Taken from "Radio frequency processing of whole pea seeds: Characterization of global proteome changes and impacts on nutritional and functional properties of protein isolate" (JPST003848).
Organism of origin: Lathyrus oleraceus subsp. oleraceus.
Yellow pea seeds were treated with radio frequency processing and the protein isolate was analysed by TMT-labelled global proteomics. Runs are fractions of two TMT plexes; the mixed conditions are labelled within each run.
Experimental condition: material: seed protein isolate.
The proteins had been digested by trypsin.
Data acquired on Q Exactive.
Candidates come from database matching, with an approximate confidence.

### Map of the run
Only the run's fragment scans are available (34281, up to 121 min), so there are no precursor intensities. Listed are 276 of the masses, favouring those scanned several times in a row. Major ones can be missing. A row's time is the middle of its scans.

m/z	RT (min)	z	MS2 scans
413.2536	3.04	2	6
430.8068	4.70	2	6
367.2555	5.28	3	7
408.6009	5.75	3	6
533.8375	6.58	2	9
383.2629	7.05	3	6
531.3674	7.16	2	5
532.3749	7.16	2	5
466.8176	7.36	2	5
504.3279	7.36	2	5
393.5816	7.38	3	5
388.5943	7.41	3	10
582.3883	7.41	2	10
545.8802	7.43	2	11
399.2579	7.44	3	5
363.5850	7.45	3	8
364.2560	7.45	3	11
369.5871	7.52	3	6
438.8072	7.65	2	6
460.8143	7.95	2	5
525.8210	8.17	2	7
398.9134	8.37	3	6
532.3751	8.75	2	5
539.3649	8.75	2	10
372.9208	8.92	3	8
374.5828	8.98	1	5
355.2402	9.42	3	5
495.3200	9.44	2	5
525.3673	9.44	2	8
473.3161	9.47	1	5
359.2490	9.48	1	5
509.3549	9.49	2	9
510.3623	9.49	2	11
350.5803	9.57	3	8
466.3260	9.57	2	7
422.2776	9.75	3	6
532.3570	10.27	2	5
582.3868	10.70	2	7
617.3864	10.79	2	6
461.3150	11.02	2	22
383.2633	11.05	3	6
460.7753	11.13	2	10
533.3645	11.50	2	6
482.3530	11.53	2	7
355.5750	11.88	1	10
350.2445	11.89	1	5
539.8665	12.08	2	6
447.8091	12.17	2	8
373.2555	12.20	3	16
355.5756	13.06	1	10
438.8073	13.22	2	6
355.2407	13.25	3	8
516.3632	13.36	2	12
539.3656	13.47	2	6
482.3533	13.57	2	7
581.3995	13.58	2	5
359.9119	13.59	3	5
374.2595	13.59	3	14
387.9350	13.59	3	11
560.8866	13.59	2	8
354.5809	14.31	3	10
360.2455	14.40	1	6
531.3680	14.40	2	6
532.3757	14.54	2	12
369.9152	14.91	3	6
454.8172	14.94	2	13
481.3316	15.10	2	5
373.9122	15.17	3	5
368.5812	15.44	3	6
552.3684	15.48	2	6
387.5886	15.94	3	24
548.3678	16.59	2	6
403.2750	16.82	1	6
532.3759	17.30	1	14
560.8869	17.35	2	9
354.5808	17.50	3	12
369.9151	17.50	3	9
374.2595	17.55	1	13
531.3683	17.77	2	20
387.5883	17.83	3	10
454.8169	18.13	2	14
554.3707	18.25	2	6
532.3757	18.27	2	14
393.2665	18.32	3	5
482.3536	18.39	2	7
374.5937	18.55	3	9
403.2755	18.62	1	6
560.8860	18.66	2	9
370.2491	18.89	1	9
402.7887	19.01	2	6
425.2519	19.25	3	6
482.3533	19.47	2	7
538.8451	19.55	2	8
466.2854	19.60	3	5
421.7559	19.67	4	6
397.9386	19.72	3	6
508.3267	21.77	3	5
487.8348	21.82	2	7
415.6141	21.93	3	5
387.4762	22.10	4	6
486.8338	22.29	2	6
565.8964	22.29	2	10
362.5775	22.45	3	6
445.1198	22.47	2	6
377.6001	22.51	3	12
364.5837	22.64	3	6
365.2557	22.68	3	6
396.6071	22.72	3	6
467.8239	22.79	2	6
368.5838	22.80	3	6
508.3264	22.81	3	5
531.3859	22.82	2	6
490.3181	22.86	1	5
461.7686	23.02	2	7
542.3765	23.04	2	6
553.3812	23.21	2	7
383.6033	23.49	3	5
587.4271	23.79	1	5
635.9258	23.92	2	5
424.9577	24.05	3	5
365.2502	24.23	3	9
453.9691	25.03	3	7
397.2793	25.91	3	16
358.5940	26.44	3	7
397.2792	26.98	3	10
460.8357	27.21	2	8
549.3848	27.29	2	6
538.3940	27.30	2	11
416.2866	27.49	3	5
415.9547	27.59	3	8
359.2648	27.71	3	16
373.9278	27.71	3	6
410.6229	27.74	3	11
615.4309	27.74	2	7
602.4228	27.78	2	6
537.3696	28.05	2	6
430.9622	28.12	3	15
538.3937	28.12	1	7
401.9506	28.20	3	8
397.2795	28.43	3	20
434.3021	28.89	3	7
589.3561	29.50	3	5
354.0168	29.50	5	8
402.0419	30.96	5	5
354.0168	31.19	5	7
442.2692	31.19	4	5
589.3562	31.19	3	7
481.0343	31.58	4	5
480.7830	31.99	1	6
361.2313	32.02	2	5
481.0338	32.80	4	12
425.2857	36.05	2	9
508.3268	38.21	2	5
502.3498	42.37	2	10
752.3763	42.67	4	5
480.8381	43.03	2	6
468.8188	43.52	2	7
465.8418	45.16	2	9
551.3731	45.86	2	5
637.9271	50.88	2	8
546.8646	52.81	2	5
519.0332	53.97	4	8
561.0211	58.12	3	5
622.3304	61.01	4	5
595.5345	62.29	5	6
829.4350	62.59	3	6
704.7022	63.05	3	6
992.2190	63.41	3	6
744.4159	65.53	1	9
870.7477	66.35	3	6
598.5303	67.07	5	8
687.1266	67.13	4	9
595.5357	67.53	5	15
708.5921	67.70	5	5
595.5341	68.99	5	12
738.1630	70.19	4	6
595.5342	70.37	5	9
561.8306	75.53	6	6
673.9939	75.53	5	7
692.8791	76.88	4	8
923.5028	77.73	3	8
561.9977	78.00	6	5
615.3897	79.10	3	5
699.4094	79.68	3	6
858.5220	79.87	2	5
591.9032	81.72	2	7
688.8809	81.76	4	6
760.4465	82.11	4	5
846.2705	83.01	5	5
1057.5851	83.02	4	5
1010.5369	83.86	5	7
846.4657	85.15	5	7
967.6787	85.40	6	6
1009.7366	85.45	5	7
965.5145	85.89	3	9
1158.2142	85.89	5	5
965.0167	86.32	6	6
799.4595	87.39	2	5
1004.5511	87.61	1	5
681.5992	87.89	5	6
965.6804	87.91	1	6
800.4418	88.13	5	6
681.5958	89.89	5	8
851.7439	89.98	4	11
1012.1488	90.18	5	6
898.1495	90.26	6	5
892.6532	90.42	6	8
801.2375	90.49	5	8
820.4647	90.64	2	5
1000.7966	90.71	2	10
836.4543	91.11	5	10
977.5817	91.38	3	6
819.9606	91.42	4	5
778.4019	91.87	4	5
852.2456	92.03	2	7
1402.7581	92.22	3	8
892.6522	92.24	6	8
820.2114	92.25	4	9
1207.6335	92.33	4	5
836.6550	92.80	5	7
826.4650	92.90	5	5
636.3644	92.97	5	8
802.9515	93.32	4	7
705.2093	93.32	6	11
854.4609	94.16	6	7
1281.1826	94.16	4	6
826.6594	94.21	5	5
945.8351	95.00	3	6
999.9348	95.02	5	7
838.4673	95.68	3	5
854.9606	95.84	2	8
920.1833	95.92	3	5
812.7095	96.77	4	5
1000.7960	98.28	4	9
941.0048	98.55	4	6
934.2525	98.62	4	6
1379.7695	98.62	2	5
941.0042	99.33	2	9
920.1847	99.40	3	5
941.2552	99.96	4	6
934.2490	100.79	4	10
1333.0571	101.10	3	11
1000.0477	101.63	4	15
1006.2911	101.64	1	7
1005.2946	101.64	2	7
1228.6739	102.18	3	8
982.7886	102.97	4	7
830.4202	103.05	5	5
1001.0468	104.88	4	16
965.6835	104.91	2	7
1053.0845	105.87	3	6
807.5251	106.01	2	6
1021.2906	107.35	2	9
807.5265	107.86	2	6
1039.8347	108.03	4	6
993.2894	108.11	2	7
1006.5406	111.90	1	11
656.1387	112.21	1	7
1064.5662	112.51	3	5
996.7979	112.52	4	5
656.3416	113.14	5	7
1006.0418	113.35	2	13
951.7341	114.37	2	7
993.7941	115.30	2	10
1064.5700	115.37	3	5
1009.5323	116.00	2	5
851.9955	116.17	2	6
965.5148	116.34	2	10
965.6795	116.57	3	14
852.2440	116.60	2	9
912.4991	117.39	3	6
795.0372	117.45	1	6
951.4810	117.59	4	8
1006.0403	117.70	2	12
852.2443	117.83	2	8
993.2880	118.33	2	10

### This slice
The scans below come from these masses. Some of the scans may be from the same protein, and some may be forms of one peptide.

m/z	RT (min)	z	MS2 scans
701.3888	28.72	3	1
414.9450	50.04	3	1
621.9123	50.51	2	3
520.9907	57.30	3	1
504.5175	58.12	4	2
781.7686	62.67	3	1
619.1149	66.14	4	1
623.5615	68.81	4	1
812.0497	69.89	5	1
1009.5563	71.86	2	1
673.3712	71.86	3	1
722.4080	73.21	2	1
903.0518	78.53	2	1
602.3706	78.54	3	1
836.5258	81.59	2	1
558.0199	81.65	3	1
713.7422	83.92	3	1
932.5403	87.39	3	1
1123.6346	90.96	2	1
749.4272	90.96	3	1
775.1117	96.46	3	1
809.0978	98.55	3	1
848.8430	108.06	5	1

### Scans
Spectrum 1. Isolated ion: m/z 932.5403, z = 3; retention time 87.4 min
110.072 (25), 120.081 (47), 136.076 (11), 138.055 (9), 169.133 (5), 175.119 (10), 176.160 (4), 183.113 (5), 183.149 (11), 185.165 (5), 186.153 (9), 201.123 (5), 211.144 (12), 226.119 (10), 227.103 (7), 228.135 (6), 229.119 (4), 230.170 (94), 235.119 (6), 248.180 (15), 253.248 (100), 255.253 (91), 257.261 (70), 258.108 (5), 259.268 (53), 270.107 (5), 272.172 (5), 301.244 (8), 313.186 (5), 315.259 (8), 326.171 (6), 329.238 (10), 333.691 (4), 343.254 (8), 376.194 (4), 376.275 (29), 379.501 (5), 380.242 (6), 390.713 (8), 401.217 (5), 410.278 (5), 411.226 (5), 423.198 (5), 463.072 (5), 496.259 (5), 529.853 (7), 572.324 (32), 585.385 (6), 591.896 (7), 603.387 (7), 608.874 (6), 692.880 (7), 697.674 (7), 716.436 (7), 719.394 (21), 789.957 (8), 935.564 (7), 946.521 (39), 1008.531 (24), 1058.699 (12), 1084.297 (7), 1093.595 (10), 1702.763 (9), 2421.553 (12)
Ion assignments: y1 +K(+229.16) = 376.275 | y5 = 1058.699 | y5^2 = 529.853 | y6^2 +F = 603.387 | y8^2 +PE = 716.436 | b1 +(+229.16)-V = 329.238 | b3 +QD = 572.324 | b4 +F = 719.394 | b6 +LN = 946.521 | b7 +F = 1093.595 | a1 = 301.244 | imm F = 120.081 | cleaved tag = 230.170
Ranking:
1) (+229.16)-VQDFLNFAISPEFPLK(+229.16)DK(+229.16) (confidence 99%)
From: Serine hydroxymethyltransferase (KIW84_015154, A0A9D5H0J0)

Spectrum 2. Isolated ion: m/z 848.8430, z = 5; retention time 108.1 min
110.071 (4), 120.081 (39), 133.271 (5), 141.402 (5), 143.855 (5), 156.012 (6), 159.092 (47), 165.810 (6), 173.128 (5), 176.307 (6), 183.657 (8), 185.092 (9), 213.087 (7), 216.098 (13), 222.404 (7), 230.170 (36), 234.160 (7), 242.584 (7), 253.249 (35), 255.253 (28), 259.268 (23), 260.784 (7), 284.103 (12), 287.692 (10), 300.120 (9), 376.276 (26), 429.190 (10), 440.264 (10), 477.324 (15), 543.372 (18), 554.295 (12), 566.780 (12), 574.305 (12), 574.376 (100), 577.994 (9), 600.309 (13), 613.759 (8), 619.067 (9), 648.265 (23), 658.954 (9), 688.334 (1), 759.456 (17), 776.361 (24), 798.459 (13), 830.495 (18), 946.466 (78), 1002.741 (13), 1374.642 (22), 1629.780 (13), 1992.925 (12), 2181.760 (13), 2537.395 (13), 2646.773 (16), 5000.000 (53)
Ion assignments: y1 +K(+229.16) = 376.276 | y2 +T = 477.324 | y3 +P = 574.376 | y3^2 = 287.692 | y5 +NA = 759.456 | y6 +A = 830.495 | b4 = 574.305 | b6 +SD = 776.361 | b8 +AV = 946.466 | b11 +WNQ = 1374.642 | internal PS = 185.092 | internal SQ = 216.098 | internal PSD = 300.120 | internal WNQ = 429.190 | internal PSLANA = 554.295 | internal PSDSNF = 648.265 | imm F = 120.081 | imm W = 159.092 | cleaved tag = 230.170
Ranking:
1) (+229.16)-SAADSDAVWNQFLPSDSNFIASVVSQFPSLANAPTK(+229.16) (confidence 90%)
From: F-box domain-containing protein (KIW84_063809, A0A9D5A798)

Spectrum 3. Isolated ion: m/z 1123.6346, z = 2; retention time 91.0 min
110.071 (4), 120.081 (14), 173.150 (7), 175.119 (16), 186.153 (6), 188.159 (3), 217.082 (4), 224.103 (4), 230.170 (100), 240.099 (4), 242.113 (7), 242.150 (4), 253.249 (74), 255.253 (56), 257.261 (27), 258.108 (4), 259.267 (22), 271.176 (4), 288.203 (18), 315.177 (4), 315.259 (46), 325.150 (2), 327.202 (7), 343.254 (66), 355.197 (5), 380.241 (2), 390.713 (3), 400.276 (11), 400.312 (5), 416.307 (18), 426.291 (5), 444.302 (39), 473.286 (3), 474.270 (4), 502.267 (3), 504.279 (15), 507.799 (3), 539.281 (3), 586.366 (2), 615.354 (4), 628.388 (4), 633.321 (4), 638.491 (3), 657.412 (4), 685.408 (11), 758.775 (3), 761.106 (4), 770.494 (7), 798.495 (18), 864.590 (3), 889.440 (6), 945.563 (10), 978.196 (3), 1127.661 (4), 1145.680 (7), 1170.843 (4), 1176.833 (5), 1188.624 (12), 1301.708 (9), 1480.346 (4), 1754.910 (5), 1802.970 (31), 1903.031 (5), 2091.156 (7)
Ion assignments: y1 +R = 175.119 | y2 +I = 288.203 | y4 +SE = 504.279 | y5 +E = 633.321 | y7 +QQ = 889.440 | y10 +SVL = 1188.624 | y11 +L = 1301.708 | y16 = 1802.970 | b1 +(+229.16)-L = 343.254 | b2 +T = 444.302 | b4 +PS = 628.388 | b5 +G = 685.408 | b6 +L = 798.495 | b7 +F = 945.563 | b9 +LS = 1145.680 | y2-NH3 = 271.176 | b2-H2O = 426.291 | b9-H2O = 1127.661 | a1 = 315.259 | a2 = 416.307 | a5 = 657.412 | a6 = 770.494 | internal ES = 217.082 | internal PSG-H2O = 224.103 | internal QE-H2O = 240.099 | internal PSG = 242.113 | internal LQ = 242.150 | internal QE = 258.108 | internal PSGL = 355.197 | internal PSGLF = 502.267 | internal PSGLFL = 615.354 | imm F = 120.081 | cleaved tag = 230.170
Ranking:
1) (+229.16)-LTPSGLFLSVLQQESEIR (confidence 99%)
From: ARM repeat superfamily protein (KIW84_075582, A0A9D4VX26)

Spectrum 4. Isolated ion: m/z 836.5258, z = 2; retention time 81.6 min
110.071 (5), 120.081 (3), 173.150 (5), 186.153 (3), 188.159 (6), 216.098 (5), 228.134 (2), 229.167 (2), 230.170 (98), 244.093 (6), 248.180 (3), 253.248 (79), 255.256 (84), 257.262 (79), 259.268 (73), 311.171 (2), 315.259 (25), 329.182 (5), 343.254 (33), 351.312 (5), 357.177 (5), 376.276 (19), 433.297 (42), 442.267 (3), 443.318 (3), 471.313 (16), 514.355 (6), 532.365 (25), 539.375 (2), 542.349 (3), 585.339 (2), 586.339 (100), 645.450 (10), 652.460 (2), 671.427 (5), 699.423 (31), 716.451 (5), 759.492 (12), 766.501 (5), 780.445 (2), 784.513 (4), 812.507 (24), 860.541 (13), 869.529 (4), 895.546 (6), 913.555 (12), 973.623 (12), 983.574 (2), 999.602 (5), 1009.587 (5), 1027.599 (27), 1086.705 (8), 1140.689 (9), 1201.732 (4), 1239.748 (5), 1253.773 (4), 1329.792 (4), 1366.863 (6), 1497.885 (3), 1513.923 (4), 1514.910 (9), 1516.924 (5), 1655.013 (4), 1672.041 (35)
Ion assignments: y1 +K(+229.16) = 376.276 | y2 +G = 433.297 | y3 +V = 532.365 | y4 +I = 645.450 | y5 +N = 759.492 | y6 +T = 860.541 | y7 +L = 973.623 | y8 +I = 1086.705 | y9 +D = 1201.732 | y10 +Q = 1329.792 | b1 +(+229.16)-I = 343.254 | b2 +Q = 471.313 | b3 +D = 586.339 | b4 +I = 699.423 | b5 +L = 812.507 | b6 +T = 913.555 | b7 +N = 1027.599 | b8 +I = 1140.689 | b9 +V = 1239.748 | y3-H2O = 514.355 | b6-H2O = 895.546 | b7-H2O = 1009.587 | a1 = 315.259 | a2 = 443.318 | a4 = 671.427 | a5 = 784.513 | a7 = 999.602 | parent = 1672.041 | internal TN = 216.098 | internal NI = 228.134 | internal QD = 244.093 | internal LTN-H2O = 311.171 | internal LTN = 329.182 | internal QDI = 357.177 | internal ILTN = 442.267 | cleaved tag = 230.170
Ranking:
1) (+229.16)-IQDILTNIVGK(+229.16) (confidence 99%)
From: Glutaredoxin-C4 (KIW84_013931, A0A9D5GYG8)
Likely interfering peptide: (+229.16)-IPVINPATQNIIGDIPAATK(+229.16) [z=3] - b3 = 539.375 | b4 = 652.460 | y5 = 716.451 | b5 = 766.501

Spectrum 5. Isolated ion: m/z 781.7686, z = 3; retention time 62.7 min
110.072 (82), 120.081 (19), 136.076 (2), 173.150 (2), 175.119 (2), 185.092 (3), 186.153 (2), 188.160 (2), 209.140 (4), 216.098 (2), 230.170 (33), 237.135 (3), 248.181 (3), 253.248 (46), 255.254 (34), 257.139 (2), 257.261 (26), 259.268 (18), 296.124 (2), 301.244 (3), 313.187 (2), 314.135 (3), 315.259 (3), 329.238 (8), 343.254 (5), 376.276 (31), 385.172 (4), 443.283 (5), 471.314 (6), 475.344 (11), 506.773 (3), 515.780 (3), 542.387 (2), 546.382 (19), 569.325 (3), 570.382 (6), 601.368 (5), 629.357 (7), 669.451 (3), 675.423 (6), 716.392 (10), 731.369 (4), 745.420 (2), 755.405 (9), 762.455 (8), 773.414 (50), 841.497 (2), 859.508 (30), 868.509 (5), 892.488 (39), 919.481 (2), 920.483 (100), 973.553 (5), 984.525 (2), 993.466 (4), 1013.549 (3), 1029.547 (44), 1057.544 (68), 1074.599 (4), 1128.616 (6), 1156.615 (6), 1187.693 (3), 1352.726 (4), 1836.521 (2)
Ion assignments: y1 +K(+229.16) = 376.276 | y2 +V = 475.344 | y3 +A = 546.382 | y4 +E = 675.423 | y5 +S = 762.455 | y6 +P = 859.508 | y7 +N = 973.553 | y8 +T = 1074.599 | y9 +I = 1187.693 | b1 +(+229.16)-V = 329.238 | b2 +N = 443.283 | b3 +W = 629.357 | b4 +S = 716.392 | b5 +G = 773.414 | b6 +F = 920.483 | b7 +H = 1057.544 | b8 +V = 1156.615 | y6-H2O = 841.497 | b5-H2O = 755.405 | b10-H2O = 1352.726 | a1 = 301.244 | a3 = 601.368 | a5 = 745.420 | a6 = 892.488 | a7 = 1029.547 | a8 = 1128.616 | internal PS = 185.092 | internal HV-CO = 209.140 | internal TN = 216.098 | internal HV = 237.135 | internal PSE-H2O = 296.124 | internal PSE = 314.135 | internal PSEA = 385.172 | imm H = 110.072 | imm F = 120.081 | cleaved tag = 230.170
Ranking:
1) (+229.16)-VNWSGFHVITNPSEAVK(+229.16) (confidence 99%)
From: Pectinesterase (KIW84_070320, A0A9D4VGH9)

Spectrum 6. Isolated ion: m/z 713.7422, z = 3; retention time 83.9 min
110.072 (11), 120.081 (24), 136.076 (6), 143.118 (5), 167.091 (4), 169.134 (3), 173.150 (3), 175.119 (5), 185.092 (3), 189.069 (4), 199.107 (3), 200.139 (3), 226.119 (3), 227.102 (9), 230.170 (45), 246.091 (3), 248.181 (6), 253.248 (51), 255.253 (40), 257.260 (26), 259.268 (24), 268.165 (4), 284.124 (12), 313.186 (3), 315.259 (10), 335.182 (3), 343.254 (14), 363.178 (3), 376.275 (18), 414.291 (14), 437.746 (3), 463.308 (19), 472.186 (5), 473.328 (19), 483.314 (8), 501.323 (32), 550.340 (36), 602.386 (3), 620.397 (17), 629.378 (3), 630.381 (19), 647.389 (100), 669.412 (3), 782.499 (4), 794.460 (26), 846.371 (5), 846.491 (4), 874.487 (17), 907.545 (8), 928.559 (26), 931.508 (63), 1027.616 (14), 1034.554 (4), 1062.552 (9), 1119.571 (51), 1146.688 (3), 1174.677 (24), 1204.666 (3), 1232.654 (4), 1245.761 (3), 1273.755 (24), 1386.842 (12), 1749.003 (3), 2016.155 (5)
Ion assignments: y1 +K(+229.16) = 376.275 | y2 +S = 463.308 | y3 +S = 550.340 | y4 +P = 647.389 | y5 +F = 794.460 | y6 +I = 907.545 | b1 +(+229.16)-L = 343.254 | b2 +A = 414.291 | b3 +S = 501.323 | b6 +FPE = 874.487 | b7 +G = 931.508 | b8 +M = 1062.552 | b9 +G = 1119.571 | b10 +I = 1232.654 | y4-H2O = 629.378 | b3-H2O = 483.314 | b4-H2O = 630.381 | a1 = 315.259 | a3 = 473.328 | a6 = 846.491 | a8 = 1034.554 | a10 = 1204.666 | internal PS = 185.092 | internal GM = 189.069 | internal PE-CO = 199.107 | internal PE = 227.102 | internal GMG = 246.091 | internal PEG = 284.124 | internal PEGMG = 472.186 | imm F = 120.081 | cleaved tag = 230.170
Ranking:
1) (+229.16)-LASFPEGMGIIFPSSK(+229.16) (confidence 90%)
From: ARM repeat superfamily protein (KIW84_075582, A0A9D4VX26)

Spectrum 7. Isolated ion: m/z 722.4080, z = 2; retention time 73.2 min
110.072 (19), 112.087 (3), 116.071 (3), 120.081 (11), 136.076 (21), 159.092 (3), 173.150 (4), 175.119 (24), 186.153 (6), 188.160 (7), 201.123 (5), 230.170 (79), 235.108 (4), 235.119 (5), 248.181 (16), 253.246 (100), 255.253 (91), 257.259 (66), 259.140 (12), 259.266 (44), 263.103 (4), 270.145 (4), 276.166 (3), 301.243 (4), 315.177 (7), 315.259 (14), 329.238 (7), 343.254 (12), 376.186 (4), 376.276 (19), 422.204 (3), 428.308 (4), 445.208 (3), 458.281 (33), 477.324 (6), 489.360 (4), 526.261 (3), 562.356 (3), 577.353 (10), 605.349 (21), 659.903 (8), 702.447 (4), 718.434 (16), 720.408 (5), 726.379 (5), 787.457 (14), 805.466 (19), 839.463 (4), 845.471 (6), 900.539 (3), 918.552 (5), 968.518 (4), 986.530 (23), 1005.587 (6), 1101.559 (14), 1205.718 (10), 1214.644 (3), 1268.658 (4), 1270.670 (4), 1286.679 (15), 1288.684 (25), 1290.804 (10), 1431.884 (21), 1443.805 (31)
Ion assignments: y1 +R = 175.119 | y2 +T = 276.166 | y4 +SY = 526.261 | y6 +SL = 726.379 | y7 +L = 839.463 | y8 +F = 986.530 | y9 +D = 1101.559 | b1 +(+229.16)-I = 343.254 | b2 +D = 458.281 | b3 +F = 605.349 | b4 +L = 718.434 | b5 +S = 805.466 | b6 +L = 918.552 | b7 +S = 1005.587 | y2-NH3 = 259.140 | y3-NH3 = 422.204 | y8-H2O = 968.518 | b5-H2O = 787.457 | b6-H2O = 900.539 | a1 = 315.259 | a3 = 577.353 | parent = 1443.805 | internal DFL = 376.186 | imm R-NH3 = 112.087 | imm F = 120.081 | imm Y = 136.076 | cleaved tag = 230.170
Ranking:
1) (+229.16)-IDFLSLSYTR (confidence 99%)
From: Pyruvate kinase (KIW84_062138, A0A9D4W506)

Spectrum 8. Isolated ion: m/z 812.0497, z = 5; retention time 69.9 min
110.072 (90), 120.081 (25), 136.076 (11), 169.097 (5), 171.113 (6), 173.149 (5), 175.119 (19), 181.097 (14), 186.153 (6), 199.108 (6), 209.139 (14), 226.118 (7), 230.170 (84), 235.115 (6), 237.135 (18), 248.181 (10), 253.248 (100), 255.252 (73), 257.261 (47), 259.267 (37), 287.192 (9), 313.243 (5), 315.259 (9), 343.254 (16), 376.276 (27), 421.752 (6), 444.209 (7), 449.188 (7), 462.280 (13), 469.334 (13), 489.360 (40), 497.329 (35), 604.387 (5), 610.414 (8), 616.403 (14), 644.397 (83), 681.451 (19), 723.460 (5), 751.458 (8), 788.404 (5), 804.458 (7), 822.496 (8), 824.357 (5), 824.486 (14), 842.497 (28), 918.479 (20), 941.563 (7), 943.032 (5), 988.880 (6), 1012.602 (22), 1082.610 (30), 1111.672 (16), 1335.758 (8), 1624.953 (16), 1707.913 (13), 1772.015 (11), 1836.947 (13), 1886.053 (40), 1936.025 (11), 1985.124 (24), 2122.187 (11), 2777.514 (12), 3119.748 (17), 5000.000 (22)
Ion assignments: y1 +K(+229.16) = 376.276 | y2 +L = 489.360 | y3 +D = 604.387 | y4 +F = 751.458 | y5 +A = 822.496 | y7 +PY = 1082.610 | y10 +GQK(+229.16) = 1624.953 | y11 +F = 1772.015 | y12 +N = 1886.053 | y13 +V = 1985.124 | y14 +H = 2122.187 | b1 +(+229.16)-G = 287.192 | b3 +PL = 497.329 | b4 +F = 644.397 | b6 +PT = 842.497 | b7 +V = 941.563 | b8 +A = 1012.602 | b9 +V = 1111.672 | b11 +HS = 1335.758 | b15^2 = 918.479 | y10-NH3^2 = 804.458 | b6-H2O = 824.486 | a3 = 469.334 | a4 = 616.403 | internal VA = 171.113 | internal PT-H2O = 181.097 | internal PT = 199.108 | internal VH-CO = 209.139 | internal VH = 237.135 | imm H = 110.072 | imm F = 120.081 | imm Y = 136.076 | cleaved tag = 230.170
Ranking:
1) (+229.16)-GPLFPTVAVHSQNEEVHVNFGQK(+229.16)PYAFDLK(+229.16) (confidence 99%)
From: Ran-binding protein M homolog (KIW84_076179, A0A9D4VXE1)

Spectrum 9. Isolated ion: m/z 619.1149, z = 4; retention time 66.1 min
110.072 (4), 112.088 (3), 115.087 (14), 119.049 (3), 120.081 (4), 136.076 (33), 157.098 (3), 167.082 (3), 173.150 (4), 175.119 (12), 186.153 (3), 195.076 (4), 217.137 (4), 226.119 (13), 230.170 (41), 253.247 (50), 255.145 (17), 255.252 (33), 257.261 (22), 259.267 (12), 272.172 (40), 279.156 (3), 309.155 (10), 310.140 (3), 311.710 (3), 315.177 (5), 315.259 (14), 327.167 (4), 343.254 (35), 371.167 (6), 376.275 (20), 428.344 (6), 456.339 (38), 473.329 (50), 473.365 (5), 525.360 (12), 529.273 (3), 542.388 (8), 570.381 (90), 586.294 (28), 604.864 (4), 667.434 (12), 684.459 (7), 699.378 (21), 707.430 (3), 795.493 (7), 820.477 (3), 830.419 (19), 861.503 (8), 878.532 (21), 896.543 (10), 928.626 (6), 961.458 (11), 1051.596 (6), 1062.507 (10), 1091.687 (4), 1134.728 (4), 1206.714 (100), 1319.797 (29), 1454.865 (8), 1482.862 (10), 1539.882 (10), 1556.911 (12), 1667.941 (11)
Ion assignments: y1 +K(+229.16) = 376.275 | y2 +P = 473.329 | y4 +AY = 707.430 | b1 +(+229.16)-L = 343.254 | b2 +I = 456.339 | b4 +DK(+229.16) = 928.626 | b5 +Y = 1091.687 | b6 +D = 1206.714 | b7 +L = 1319.797 | b8 +Y = 1482.862 | b9 +G = 1539.882 | b10 +Q = 1667.941 | a1 = 315.259 | a2 = 428.344 | a8 = 1454.865 | imm Y = 136.076 | cleaved tag = 230.170
Ranking:
1) (+229.16)-LIDK(+229.16)YDLYGQVAYPK(+229.16) (confidence 99%)
From: Sucrose-phosphate synthase (KIW84_041248, A0A9D4X7K4)
Likely interfering peptide: (+229.16)-LINPQTMMLGQEPR [z=3] - y1 = 175.119 | y2 = 272.172 | y4 = 529.273 | b3 = 570.381 | y5 = 586.294 | b4 = 667.434 | y6 = 699.378 | b5 = 795.493 | y7 = 830.419 | b6 = 896.543 | y8 = 961.458 | y9 = 1062.507

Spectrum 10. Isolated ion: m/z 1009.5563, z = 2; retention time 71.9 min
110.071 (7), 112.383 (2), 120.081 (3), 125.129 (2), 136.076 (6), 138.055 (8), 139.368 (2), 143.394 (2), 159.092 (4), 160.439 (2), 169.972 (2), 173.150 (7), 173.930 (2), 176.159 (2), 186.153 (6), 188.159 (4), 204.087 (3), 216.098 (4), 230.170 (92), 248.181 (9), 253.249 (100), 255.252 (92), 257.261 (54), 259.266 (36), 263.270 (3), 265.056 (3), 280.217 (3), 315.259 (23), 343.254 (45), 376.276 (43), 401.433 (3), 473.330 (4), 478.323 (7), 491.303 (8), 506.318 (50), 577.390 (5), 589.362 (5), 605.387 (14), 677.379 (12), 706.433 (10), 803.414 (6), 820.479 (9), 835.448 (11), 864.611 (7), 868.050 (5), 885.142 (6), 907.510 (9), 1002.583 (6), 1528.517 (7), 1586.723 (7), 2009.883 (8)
Ion assignments: y1 +K(+229.16) = 376.276 | y2 +D = 491.303 | y3 +W = 677.379 | y5 +SA = 835.448 | b1 +(+229.16)-L = 343.254 | b2 +Y = 506.318 | b3 +V = 605.387 | b4 +T = 706.433 | b5 +N = 820.479 | b6 +S = 907.510 | b7-H2O = 1002.583 | a1 = 315.259 | a2 = 478.323 | a3 = 577.390 | imm Y = 136.076 | imm W = 159.092 | cleaved tag = 230.170
Ranking:
1) (+229.16)-LYVTNSLYSAWDK(+229.16) (confidence 99%)
From: Selenium-binding protein 2 (KIW84_052951, A0A9D5AFY2)

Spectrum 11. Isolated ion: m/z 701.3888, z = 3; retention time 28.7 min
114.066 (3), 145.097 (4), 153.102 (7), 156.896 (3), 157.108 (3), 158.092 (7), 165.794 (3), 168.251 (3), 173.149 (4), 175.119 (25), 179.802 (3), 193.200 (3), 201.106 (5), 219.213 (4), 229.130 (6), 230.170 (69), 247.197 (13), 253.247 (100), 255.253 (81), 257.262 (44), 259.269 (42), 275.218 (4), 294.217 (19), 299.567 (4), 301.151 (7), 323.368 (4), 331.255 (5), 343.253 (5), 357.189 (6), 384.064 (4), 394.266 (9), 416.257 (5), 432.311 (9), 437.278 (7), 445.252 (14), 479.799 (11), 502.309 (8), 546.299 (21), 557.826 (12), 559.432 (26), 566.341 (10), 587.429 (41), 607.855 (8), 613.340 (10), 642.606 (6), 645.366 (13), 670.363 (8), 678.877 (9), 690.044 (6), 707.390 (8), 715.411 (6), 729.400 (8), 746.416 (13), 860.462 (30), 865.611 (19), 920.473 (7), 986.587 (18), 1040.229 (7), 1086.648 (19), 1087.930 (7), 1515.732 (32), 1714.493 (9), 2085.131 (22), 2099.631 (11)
Ion assignments: y1 +R = 175.119 | y4 +AQA = 445.252 | y5 +T = 546.299 | y6 +V = 645.366 | y7 +T = 746.416 | y8 +N = 860.462 | y14 = 1515.732 | b1 +(+229.16)-K(+229.16) = 587.429 | b1^2 = 294.217 | b5 = 986.587 | b6^2 +Q = 557.826 | b8^2 +QN = 678.877 | b9^2 +T = 729.400 | y1-H2O = 157.108 | y1-NH3 = 158.092 | y2-NH3 = 229.130 | y3-NH3 = 357.189 | b7-NH3^2 = 613.340 | b8-NH3^2 = 670.363 | a1 = 559.432 | internal TAQ = 301.151 | cleaved tag = 230.170
Ranking:
1) (+229.16)-K(+229.16)PMGNQQNTVTAQAR (confidence 99%)
From: Pectinesterase (KIW84_070320, A0A9D4VGH9)

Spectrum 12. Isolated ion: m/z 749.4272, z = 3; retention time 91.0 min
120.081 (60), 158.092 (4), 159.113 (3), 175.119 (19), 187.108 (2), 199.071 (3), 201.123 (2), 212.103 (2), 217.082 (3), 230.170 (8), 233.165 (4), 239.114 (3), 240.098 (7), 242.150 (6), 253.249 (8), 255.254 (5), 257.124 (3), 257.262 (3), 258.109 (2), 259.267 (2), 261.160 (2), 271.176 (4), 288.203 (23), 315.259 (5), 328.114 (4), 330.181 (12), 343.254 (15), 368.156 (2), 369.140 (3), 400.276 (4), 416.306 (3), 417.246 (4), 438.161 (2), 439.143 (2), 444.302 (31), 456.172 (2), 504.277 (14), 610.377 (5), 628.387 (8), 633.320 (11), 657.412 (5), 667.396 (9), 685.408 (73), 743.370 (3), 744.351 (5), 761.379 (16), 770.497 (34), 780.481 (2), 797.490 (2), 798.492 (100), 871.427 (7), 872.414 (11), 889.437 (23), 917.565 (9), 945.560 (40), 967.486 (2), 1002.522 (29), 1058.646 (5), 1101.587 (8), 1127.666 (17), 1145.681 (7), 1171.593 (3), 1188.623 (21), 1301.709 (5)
The same neutral mass as scan 3, in a different charge state and at about the same time. Recurring here: that scan's b9, y1, y2, y4, y5, y7, y10 and y11.
Ion assignments: y1 +R = 175.119 | y2 +I = 288.203 | y3 +E = 417.246 | y4 +S = 504.277 | y5 +E = 633.320 | y6 +Q = 761.379 | y7 +Q = 889.437 | y8 +L = 1002.522 | y9 +V = 1101.587 | y10 +S = 1188.623 | y11 +L = 1301.709 | b1 +(+229.16)-L = 343.254 | b2 +T = 444.302 | b4 +PS = 628.387 | b5 +G = 685.408 | b6 +L = 798.492 | b7 +F = 945.560 | b8 +L = 1058.646 | b9 +S = 1145.681 | y1-NH3 = 158.092 | y2-NH3 = 271.176 | y6-H2O = 743.370 | y6-NH3 = 744.351 | y7-H2O = 871.427 | y7-NH3 = 872.414 | y10-NH3 = 1171.593 | b4-H2O = 610.377 | b5-H2O = 667.396 | b6-H2O = 780.481 | b9-H2O = 1127.666 | a1 = 315.259 | a2 = 416.306 | a5 = 657.412 | a6 = 770.497 | a7 = 917.565 | internal SV-CO = 159.113 | internal SV = 187.108 | internal ES-H2O = 199.071 | internal LS = 201.123 | internal ES = 217.082 | internal LF-CO = 233.165 | internal QE-H2O = 240.098 | internal LQ = 242.150 | internal QQ = 257.124 | internal QE = 258.109 | internal LF = 261.160 | imm F = 120.081 | cleaved tag = 230.170
Ranking:
1) (+229.16)-LTPSGLFLSVLQQESEIR (confidence 99%)
From: ARM repeat superfamily protein (KIW84_075582, A0A9D4VX26)

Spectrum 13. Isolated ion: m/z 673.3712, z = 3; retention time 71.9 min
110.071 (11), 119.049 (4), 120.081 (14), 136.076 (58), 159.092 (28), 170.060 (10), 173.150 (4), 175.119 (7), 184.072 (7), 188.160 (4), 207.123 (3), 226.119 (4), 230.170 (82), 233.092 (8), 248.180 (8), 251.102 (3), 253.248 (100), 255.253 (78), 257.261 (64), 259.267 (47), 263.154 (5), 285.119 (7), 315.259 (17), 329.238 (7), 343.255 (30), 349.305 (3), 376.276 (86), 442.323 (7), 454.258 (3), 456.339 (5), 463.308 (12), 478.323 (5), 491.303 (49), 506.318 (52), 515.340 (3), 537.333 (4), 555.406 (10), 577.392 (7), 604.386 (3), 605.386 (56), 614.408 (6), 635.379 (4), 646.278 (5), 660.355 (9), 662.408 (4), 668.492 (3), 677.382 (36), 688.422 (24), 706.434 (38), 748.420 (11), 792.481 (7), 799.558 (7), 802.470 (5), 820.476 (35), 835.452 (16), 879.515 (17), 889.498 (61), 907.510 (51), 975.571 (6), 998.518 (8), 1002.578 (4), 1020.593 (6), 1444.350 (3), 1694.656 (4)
The same neutral mass as scan 10, at another charge and at about the same time. Recurring here: scan 10's b3, b4, b5, b6, y1, y2, y3 and y5.
Ion assignments: y1 +K(+229.16) = 376.276 | y2 +D = 491.303 | y3 +W = 677.382 | y4 +A = 748.420 | y5 +S = 835.452 | y6 +Y = 998.518 | b1 +(+229.16)-L = 343.255 | b2 +Y = 506.318 | b3 +V = 605.386 | b4 +T = 706.434 | b5 +N = 820.476 | b6 +S = 907.510 | b7 +L = 1020.593 | y3-NH3 = 660.355 | b4-H2O = 688.422 | b5-H2O = 802.470 | b6-H2O = 889.498 | b7-H2O = 1002.578 | a1 = 315.259 | a2 = 478.323 | a3 = 577.392 | a5 = 792.481 | a6 = 879.515 | internal YS-H2O = 233.092 | internal YS = 251.102 | imm Y = 136.076 | imm W = 159.092 | cleaved tag = 230.170
Ranking:
1) (+229.16)-LYVTNSLYSAWDK(+229.16) (confidence 99%)
From: Selenium-binding protein 2 (KIW84_052951, A0A9D5AFY2)

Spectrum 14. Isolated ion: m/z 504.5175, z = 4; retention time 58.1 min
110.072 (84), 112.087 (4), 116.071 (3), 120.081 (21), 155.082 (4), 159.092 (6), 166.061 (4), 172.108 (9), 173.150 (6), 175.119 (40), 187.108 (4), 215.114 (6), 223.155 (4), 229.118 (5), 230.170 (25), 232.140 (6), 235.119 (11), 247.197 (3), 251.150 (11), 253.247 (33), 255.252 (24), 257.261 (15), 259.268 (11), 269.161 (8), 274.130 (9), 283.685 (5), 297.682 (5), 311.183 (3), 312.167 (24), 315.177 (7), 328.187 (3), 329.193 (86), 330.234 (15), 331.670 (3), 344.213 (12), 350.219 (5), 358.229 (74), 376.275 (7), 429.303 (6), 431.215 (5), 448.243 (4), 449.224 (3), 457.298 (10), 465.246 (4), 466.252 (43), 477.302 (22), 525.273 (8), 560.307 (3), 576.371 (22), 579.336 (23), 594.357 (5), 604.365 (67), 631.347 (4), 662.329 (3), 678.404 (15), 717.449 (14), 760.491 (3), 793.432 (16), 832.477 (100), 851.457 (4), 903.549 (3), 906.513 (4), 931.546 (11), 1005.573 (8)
Ion assignments: y1 +K[+229.1629] = 376.275 | y2 +C[+45.9877] = 525.273 | y3 +H = 662.329 | y3^2 = 331.670 | b1 +[+229.1629]-N = 344.213 | b2 +I = 457.298 | b3 +H = 594.357 | b3^2 = 297.682 | a2 = 429.303 | imm H = 110.072 | imm F = 120.081 | imm W = 159.092 | cleaved tag = 230.170
Ranking:
1) [+229.1629]-NIHLFSWPEHC[+45.9877]K[+229.1629] (confidence 90%)
From: Sucrose-phosphate synthase (KIW84_041248, A0A9D4X7K4)
Likely interfering peptide: (+229.16)-QFVIDVLHPGR [z=3] - y1 = 175.119 | y2 = 232.140 | y3 = 329.193 | y4 = 466.252 | y5 = 579.336 | b3 = 604.365 | y6 = 678.404 | b4 = 717.449 | y7 = 793.432 | b5 = 832.477 | y8 = 906.513 | b6 = 931.546

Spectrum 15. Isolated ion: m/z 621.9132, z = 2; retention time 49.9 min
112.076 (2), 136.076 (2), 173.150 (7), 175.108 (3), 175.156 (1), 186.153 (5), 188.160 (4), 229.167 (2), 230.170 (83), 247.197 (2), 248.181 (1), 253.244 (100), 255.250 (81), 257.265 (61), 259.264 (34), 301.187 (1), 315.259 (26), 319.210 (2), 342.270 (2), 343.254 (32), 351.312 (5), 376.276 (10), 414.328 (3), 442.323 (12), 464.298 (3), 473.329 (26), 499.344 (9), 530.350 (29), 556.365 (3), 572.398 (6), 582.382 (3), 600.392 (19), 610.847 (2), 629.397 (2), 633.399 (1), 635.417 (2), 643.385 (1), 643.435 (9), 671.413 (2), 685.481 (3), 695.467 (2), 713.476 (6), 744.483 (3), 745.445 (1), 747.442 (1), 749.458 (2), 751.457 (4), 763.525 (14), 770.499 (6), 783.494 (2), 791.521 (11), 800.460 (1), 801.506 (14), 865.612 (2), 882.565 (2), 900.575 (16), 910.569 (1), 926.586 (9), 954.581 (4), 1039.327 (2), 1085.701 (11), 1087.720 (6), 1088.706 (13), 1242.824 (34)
Ion assignments: y1 +K(+229.16) = 376.276 | y2 +P = 473.329 | y3 +G = 530.350 | y4 +L = 643.435 | y5 +T = 744.483 | y6 +G = 801.506 | y7 +V = 900.575 | b1 +(+229.16)-I = 343.254 | b2 +V = 442.323 | b3 +G = 499.344 | b4 +T = 600.392 | b5 +L = 713.476 | b6 +G = 770.499 | y6-H2O = 783.494 | y7-H2O = 882.565 | b4-H2O = 582.382 | b5-H2O = 695.467 | a1 = 315.259 | a2 = 414.328 | a4 = 572.398 | a5 = 685.481 | parent = 1242.824 | cleaved tag = 230.170
Ranking:
1) (+229.16)-IVGTLGPK(+229.16) (confidence 99%)
From: Pyruvate kinase (KIW84_062138, A0A9D4W506)

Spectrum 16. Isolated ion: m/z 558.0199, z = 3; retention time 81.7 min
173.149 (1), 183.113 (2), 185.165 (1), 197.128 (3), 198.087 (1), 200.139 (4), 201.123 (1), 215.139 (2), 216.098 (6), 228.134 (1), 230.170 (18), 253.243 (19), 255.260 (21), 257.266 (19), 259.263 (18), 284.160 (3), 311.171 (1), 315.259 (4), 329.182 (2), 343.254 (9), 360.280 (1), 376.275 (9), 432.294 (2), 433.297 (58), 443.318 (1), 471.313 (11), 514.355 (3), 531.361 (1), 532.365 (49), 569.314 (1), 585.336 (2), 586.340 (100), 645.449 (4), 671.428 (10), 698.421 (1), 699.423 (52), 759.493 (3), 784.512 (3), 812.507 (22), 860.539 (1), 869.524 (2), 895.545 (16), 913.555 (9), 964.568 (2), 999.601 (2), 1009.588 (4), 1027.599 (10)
The same neutral mass as scan 4, at another charge and at about the same time. The peaks in common include that scan's b6, b7, y1, y2, y3, y4, y5 and y6.
Ion assignments: y1 +K(+229.16) = 376.275 | y2 +G = 433.297 | y3 +V = 532.365 | y4 +I = 645.449 | y5 +N = 759.493 | y6 +T = 860.539 | b1 +(+229.16)-I = 343.254 | b2 +Q = 471.313 | b3 +D = 586.340 | b4 +I = 699.423 | b5 +L = 812.507 | b6 +T = 913.555 | b7 +N = 1027.599 | y3-H2O = 514.355 | b3-NH3 = 569.314 | b6-H2O = 895.545 | b7-H2O = 1009.588 | a1 = 315.259 | a2 = 443.318 | a4 = 671.428 | a5 = 784.512 | a7 = 999.601 | internal LT-H2O = 197.128 | internal TN-H2O = 198.087 | internal NI-CO = 200.139 | internal LT = 215.139 | internal TN = 216.098 | internal NI = 228.134 | internal LTN-H2O = 311.171 | internal LTN = 329.182 | cleaved tag = 230.170
Ranking:
1) (+229.16)-IQDILTNIVGK(+229.16) (confidence 99%)
From: Glutaredoxin-C4 (KIW84_013931, A0A9D5GYG8)

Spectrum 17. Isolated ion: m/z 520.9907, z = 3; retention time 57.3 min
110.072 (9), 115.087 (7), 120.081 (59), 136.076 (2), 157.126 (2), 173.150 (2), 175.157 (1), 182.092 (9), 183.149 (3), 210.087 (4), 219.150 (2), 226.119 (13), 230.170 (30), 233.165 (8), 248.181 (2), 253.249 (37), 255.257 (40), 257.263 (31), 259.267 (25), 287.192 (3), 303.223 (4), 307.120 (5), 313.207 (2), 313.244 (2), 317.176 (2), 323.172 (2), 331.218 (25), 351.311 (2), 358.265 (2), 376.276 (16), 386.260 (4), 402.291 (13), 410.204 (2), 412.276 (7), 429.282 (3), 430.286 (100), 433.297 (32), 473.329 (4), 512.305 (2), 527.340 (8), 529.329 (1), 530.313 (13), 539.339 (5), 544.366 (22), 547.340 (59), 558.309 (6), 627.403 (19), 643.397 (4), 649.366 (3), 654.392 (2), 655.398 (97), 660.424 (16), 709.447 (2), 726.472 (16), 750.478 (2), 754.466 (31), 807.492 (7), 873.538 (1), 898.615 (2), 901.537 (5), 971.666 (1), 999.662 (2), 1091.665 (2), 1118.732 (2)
Ion assignments: y1 +K(+229.16) = 376.276 | y2 +G = 433.297 | y3 +N = 547.340 | y4 +I = 660.424 | y5 +F = 807.492 | b1 +(+229.16)-T = 331.218 | b2 +V = 430.286 | b3 +P = 527.340 | b4 +Q = 655.398 | b5 +V = 754.466 | b6 +F = 901.537 | y1-H2O = 358.265 | y3-H2O = 529.329 | y3-NH3 = 530.313 | y4-NH3 = 643.397 | b2-H2O = 412.276 | a1 = 303.223 | a2 = 402.291 | a4 = 627.403 | a5 = 726.472 | a6 = 873.538 | internal PQ = 226.119 | imm F = 120.081 | cleaved tag = 230.170
Ranking:
1) (+229.16)-TVPQVFINGK(+229.16) (confidence 99%)
From: Glutaredoxin-C4 (KIW84_013931, A0A9D5GYG8)

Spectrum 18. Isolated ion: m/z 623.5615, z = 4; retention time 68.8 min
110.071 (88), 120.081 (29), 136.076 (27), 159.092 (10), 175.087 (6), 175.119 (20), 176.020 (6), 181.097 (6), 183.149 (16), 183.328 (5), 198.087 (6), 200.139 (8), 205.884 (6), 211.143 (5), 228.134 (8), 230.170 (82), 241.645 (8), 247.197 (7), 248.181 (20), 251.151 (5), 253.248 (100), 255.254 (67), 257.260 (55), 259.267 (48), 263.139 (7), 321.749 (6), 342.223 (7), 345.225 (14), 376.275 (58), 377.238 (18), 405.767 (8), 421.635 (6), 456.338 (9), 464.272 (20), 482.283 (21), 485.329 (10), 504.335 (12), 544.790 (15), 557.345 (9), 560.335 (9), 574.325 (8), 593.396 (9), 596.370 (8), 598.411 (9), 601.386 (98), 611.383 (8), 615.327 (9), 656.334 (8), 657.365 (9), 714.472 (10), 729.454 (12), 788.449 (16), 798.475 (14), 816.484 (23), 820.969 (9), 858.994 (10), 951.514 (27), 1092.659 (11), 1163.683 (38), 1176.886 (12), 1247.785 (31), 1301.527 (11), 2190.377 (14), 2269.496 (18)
Ion assignments: y1 +R = 175.119 | y3 +GL = 345.225 | y4 +H = 482.283 | y4^2 = 241.645 | b1 +(+229.16)-F = 377.238 | b2 +S = 464.272 | b6 = 788.449 | b7 +Y = 951.514 | b8^2 +H = 544.790 | internal VAG = 228.134 | imm H = 110.071 | imm F = 120.081 | imm Y = 136.076 | imm W = 159.092 | cleaved tag = 230.170
Ranking:
1) (+229.16)-FSPVAGYHWFDGDGMIHGLR (confidence 90%)
From: Carotenoid 9,10(9',10')-cleavage dioxygenase 1 (CCD1, Q8LP17)

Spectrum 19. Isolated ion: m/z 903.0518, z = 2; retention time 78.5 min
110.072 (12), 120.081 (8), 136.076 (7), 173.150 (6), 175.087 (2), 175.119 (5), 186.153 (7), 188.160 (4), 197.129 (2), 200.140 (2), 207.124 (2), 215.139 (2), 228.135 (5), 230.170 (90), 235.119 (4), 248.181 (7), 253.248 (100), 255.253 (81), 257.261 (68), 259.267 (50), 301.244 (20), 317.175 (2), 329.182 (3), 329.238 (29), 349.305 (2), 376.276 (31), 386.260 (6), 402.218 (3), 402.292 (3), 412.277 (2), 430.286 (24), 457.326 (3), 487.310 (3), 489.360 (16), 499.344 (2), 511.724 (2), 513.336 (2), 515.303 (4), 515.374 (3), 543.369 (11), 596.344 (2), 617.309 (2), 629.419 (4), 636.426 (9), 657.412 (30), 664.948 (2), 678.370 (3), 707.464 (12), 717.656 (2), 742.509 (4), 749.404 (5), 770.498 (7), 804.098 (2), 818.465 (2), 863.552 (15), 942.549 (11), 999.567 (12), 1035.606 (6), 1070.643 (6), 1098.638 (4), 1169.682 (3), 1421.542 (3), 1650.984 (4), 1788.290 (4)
Ion assignments: y1 +K(+229.16) = 376.276 | y2 +L = 489.360 | y3 +F = 636.426 | y4 +A = 707.464 | y6 +GV = 863.552 | y8 +GD = 1035.606 | b1 +(+229.16)-V = 329.238 | b2 +T = 430.286 | b3 +L = 543.369 | b4 +N = 657.412 | b5 +I = 770.498 | b7 +GD = 942.549 | b8 +G = 999.567 | b9 +V = 1098.638 | b10 +A = 1169.682 | b2-H2O = 412.277 | a1 = 301.244 | a2 = 402.292 | a3 = 515.374 | a4 = 629.419 | a9 = 1070.643 | internal GVA = 228.135 | internal TLN = 329.182 | imm F = 120.081 | cleaved tag = 230.170
Ranking:
1) (+229.16)-VTLNIGDGVAFLK(+229.16) (confidence 99%)
From: Spermidine synthase 1 (SPDSYN1, Q9ZTR1)

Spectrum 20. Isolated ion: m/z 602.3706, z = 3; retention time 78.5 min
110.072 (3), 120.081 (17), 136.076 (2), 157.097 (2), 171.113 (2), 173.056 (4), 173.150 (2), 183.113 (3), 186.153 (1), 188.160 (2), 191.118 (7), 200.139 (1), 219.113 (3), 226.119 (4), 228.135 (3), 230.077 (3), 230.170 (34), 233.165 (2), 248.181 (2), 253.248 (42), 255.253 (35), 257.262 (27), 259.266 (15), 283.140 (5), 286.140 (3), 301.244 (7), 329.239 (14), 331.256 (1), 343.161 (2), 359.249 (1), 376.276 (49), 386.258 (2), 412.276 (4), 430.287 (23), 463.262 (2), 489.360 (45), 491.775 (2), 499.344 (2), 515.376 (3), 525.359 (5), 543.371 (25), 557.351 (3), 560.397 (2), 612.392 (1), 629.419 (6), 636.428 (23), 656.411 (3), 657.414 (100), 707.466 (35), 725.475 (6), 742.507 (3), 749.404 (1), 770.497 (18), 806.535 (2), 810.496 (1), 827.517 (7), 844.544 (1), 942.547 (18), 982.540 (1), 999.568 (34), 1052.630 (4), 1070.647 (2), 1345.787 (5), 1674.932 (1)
The same neutral mass as scan 19, at another charge and at about the same time. Shared peaks include scan 19's b4, b5, b7, b8, y1, y2, y3 and y4.
Ion assignments: y1 +K(+229.16) = 376.276 | y2 +L = 489.360 | y3 +F = 636.428 | y4 +A = 707.466 | y5 +V = 806.535 | b1 +(+229.16)-V = 329.239 | b2 +T = 430.287 | b3 +L = 543.371 | b4 +N = 657.414 | b5 +I = 770.497 | b6 +G = 827.517 | b7 +D = 942.547 | b8 +G = 999.568 | y1-NH3 = 359.249 | b2-H2O = 412.276 | b3-H2O = 525.359 | b6-NH3 = 810.496 | b8-NH3 = 982.540 | a1 = 301.244 | a3 = 515.376 | a4 = 629.419 | a5 = 742.507 | internal GV = 157.097 | internal IG = 171.113 | internal GD = 173.056 | internal AF-CO = 191.118 | internal LN-CO = 200.139 | internal AF = 219.113 | internal LN = 228.135 | internal GDG = 230.077 | internal IGD = 286.140 | internal IGDG = 343.161 | imm F = 120.081 | cleaved tag = 230.170
Ranking:
1) (+229.16)-VTLNIGDGVAFLK(+229.16) (confidence 99%)
From: Spermidine synthase 1 (SPDSYN1, Q9ZTR1)

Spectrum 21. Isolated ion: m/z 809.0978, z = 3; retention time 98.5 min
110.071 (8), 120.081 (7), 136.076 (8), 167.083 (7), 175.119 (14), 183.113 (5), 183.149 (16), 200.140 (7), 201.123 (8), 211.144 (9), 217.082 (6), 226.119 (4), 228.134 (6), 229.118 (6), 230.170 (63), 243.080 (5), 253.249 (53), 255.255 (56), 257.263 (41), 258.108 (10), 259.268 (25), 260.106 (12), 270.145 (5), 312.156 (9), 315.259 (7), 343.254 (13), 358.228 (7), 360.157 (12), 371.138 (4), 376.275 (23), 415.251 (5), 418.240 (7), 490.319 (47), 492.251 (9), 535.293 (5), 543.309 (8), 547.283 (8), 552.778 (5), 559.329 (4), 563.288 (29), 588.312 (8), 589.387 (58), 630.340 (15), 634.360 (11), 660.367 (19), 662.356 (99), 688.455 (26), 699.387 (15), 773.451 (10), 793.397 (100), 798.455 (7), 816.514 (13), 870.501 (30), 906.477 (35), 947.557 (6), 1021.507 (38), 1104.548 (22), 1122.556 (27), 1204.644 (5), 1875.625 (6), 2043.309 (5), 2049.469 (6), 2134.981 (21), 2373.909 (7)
Ion assignments: y1 +K[+229.1629] = 376.275 | y2 +N = 490.319 | y3 +V = 589.387 | y4 +V = 688.455 | y5 +Q = 816.514 | y6 +M = 947.557 | b1 +[+229.1629]-L = 343.254 | b2 +C[+45.9877] = 492.251 | b3 +A = 563.288 | b4 +V = 662.356 | b5 +M = 793.397 | b6 +L = 906.477 | b7 +D = 1021.507 | b8 +T = 1122.556 | b8-H2O = 1104.548 | a1 = 315.259 | a3 = 535.293 | a4 = 634.360 | internal TV-H2O = 183.113 | internal QV-CO = 200.140 | internal TV = 201.123 | internal DT = 217.082 | internal QV = 228.134 | internal LD = 229.118 | internal GAE = 258.108 | internal MQ = 260.106 | internal MLD = 360.157 | cleaved tag = 230.170
Ranking:
1) [+229.1629]-LC[+45.9877]AVMLDTVGAEMQVVNK[+229.1629] (confidence 90%)
From: Pyruvate kinase (KIW84_062138, A0A9D4W506)

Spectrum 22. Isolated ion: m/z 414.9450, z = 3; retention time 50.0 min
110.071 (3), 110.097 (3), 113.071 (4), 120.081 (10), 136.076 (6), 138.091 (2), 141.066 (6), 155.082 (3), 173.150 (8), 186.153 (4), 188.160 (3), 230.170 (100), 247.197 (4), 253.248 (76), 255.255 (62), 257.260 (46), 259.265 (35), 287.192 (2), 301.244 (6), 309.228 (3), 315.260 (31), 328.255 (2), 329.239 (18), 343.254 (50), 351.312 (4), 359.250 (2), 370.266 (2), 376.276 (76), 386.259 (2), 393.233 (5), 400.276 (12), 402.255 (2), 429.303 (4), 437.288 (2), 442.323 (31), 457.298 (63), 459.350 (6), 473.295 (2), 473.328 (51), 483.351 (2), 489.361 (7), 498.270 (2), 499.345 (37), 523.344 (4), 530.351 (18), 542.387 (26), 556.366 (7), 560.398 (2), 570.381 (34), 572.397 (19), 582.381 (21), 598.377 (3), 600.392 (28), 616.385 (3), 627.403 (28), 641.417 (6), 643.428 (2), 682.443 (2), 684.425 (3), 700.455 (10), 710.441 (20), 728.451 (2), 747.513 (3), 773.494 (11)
The same neutral mass as scan 15, in a different charge state and at about the same time. The peaks in common include that scan's b1, b2, b3, b4, y1, y2, y3 and y4.
Ion assignments: y1 +K(+229.16) = 376.276 | y2 +P = 473.328 | y3 +G = 530.351 | y4 +L = 643.428 | b1 +(+229.16)-I = 343.254 | b2 +V = 442.323 | b3 +G = 499.345 | b4 +T = 600.392 | y1-NH3 = 359.250 | b4-H2O = 582.381 | a1 = 315.260 | a4 = 572.397 | cleaved tag = 230.170
Ranking:
1) (+229.16)-IVGTLGPK(+229.16) (confidence 99%)
From: Pyruvate kinase (KIW84_062138, A0A9D4W506)

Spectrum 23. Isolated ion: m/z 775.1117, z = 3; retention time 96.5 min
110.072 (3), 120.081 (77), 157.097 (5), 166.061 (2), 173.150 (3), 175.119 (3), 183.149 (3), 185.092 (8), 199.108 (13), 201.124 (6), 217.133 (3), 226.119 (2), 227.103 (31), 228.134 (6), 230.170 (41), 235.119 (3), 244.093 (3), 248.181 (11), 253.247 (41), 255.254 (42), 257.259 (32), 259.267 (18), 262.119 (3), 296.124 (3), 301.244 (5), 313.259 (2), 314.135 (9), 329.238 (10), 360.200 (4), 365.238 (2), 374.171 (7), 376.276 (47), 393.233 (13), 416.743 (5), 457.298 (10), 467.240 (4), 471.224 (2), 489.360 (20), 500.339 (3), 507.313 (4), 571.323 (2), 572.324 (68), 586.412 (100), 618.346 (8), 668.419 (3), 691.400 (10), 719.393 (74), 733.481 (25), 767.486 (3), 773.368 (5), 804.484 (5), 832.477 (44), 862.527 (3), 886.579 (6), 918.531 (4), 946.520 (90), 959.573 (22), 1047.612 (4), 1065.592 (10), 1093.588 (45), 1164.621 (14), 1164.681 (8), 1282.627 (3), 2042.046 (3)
Relative to scan 1, this peptide measures about 472.29 Da lighter. Shared peaks include that scan's b1, b3, b4, b6, b7 and y1. Shifted by that mass: that scan's y5 to 586.412 (y3 here).
Ion assignments: y1 +K(+229.16) = 376.276 | y2 +L = 489.360 | y3 +P = 586.412 | y4 +F = 733.481 | y5 +E = 862.527 | y6 +P = 959.573 | b1 +(+229.16)-V = 329.238 | b2 +Q = 457.298 | b3 +D = 572.324 | b4 +F = 719.393 | b5 +L = 832.477 | b6 +N = 946.520 | b7 +F = 1093.588 | b8 +A = 1164.621 | a1 = 301.244 | a4 = 691.400 | a5 = 804.484 | a6 = 918.531 | a7 = 1065.592 | internal SP-CO = 157.097 | internal SP = 185.092 | internal PE-CO = 199.108 | internal IS = 201.124 | internal PE = 227.103 | internal LN = 228.134 | internal QD = 244.093 | internal NF = 262.119 | internal SPE-H2O = 296.124 | internal SPE = 314.135 | internal PEF = 374.171 | internal PEFP = 471.224 | imm F = 120.081 | cleaved tag = 230.170
Ranking:
1) (+229.16)-VQDFLNFAISPEFPLK(+229.16) (confidence 99%)
From: Serine hydroxymethyltransferase (KIW84_015154, A0A9D5H0J0)

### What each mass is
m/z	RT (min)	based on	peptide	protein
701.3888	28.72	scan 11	(+229.16)-K(+229.16)PMGNQQNTVTAQAR	Pectinesterase (A0A9D4VGH9)
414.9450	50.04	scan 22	(+229.16)-IVGTLGPK(+229.16)	Pyruvate kinase (A0A9D4W506)
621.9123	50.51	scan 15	(+229.16)-IVGTLGPK(+229.16)	Pyruvate kinase (A0A9D4W506)
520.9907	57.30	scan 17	(+229.16)-TVPQVFINGK(+229.16)	Glutaredoxin-C4 (A0A9D5GYG8)
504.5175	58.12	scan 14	[+229.1629]-NIHLFSWPEHC[+45.9877]K[+229.1629]	Sucrose-phosphate synthase (A0A9D4X7K4)
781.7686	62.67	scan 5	(+229.16)-VNWSGFHVITNPSEAVK(+229.16)	Pectinesterase (A0A9D4VGH9)
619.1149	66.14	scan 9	(+229.16)-LIDK(+229.16)YDLYGQVAYPK(+229.16)	Sucrose-phosphate synthase (A0A9D4X7K4)
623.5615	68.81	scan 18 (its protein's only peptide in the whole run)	(+229.16)-FSPVAGYHWFDGDGMIHGLR	CCD1 (rests on one peptide)
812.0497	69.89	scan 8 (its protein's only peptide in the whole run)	(+229.16)-GPLFPTVAVHSQNEEVHVNFGQK(+229.16)PYAFDLK(+229.16)	Ran-binding protein M homolog (A0A9D4VXE1) (rests on one peptide)
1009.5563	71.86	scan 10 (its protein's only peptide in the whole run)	(+229.16)-LYVTNSLYSAWDK(+229.16)	Selenium-binding protein 2 (A0A9D5AFY2) (rests on one peptide)
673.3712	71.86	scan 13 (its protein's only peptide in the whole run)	(+229.16)-LYVTNSLYSAWDK(+229.16)	Selenium-binding protein 2 (A0A9D5AFY2) (rests on one peptide)
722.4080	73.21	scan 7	(+229.16)-IDFLSLSYTR	Pyruvate kinase (A0A9D4W506)
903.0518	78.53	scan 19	(+229.16)-VTLNIGDGVAFLK(+229.16)	SPDSYN1
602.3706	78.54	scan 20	(+229.16)-VTLNIGDGVAFLK(+229.16)	SPDSYN1
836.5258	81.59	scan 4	(+229.16)-IQDILTNIVGK(+229.16)	Glutaredoxin-C4 (A0A9D5GYG8)
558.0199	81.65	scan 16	(+229.16)-IQDILTNIVGK(+229.16)	Glutaredoxin-C4 (A0A9D5GYG8)
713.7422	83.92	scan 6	(+229.16)-LASFPEGMGIIFPSSK(+229.16)	ARM repeat superfamily protein (A0A9D4VX26)
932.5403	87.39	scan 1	(+229.16)-VQDFLNFAISPEFPLK(+229.16)DK(+229.16)	Serine hydroxymethyltransferase (A0A9D5H0J0)
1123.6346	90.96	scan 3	(+229.16)-LTPSGLFLSVLQQESEIR	ARM repeat superfamily protein (A0A9D4VX26)
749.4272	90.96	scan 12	(+229.16)-LTPSGLFLSVLQQESEIR	ARM repeat superfamily protein (A0A9D4VX26)
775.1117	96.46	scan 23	(+229.16)-VQDFLNFAISPEFPLK(+229.16)	Serine hydroxymethyltransferase (A0A9D5H0J0)
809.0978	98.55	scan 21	[+229.1629]-LC[+45.9877]AVMLDTVGAEMQVVNK[+229.1629]	Pyruvate kinase (A0A9D4W506)
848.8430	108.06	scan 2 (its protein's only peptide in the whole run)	(+229.16)-SAADSDAVWNQFLPSDSNFIASVVSQFPSLANAPTK(+229.16)	F-box domain-containing protein (A0A9D5A798) (rests on one peptide)

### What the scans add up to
- Scans 1 and 23: 2 peptides of Serine hydroxymethyltransferase (KIW84_015154, A0A9D5H0J0). These scans cover residues 481-498 of its 518 residues.
- Scans 3, 6 and 12: 2 peptides of ARM repeat superfamily protein (KIW84_075582, A0A9D4VX26). These scans cover residues 147-162 and 404-421 of its 527 residues.
- Scans 4, 16 and 17: 2 peptides of Glutaredoxin-C4 (KIW84_013931, A0A9D5GYG8). These scans cover residues 84-94 and 96-105 of its 136 residues.
- Scans 5 and 11: 2 peptides of Pectinesterase (KIW84_070320, A0A9D4VGH9). These scans cover residues 392-406 and 495-511 of its 535 residues.
- Scans 7, 15, 21 and 22: 3 peptides of Pyruvate kinase (KIW84_062138, A0A9D4W506). These scans cover residues 32-39, 86-103 and 221-230 of its 527 residues.
- Scans 9 and 14: 2 peptides of Sucrose-phosphate synthase (KIW84_041248, A0A9D4X7K4). These scans cover residues 543-557 and 654-665 of its 1065 residues.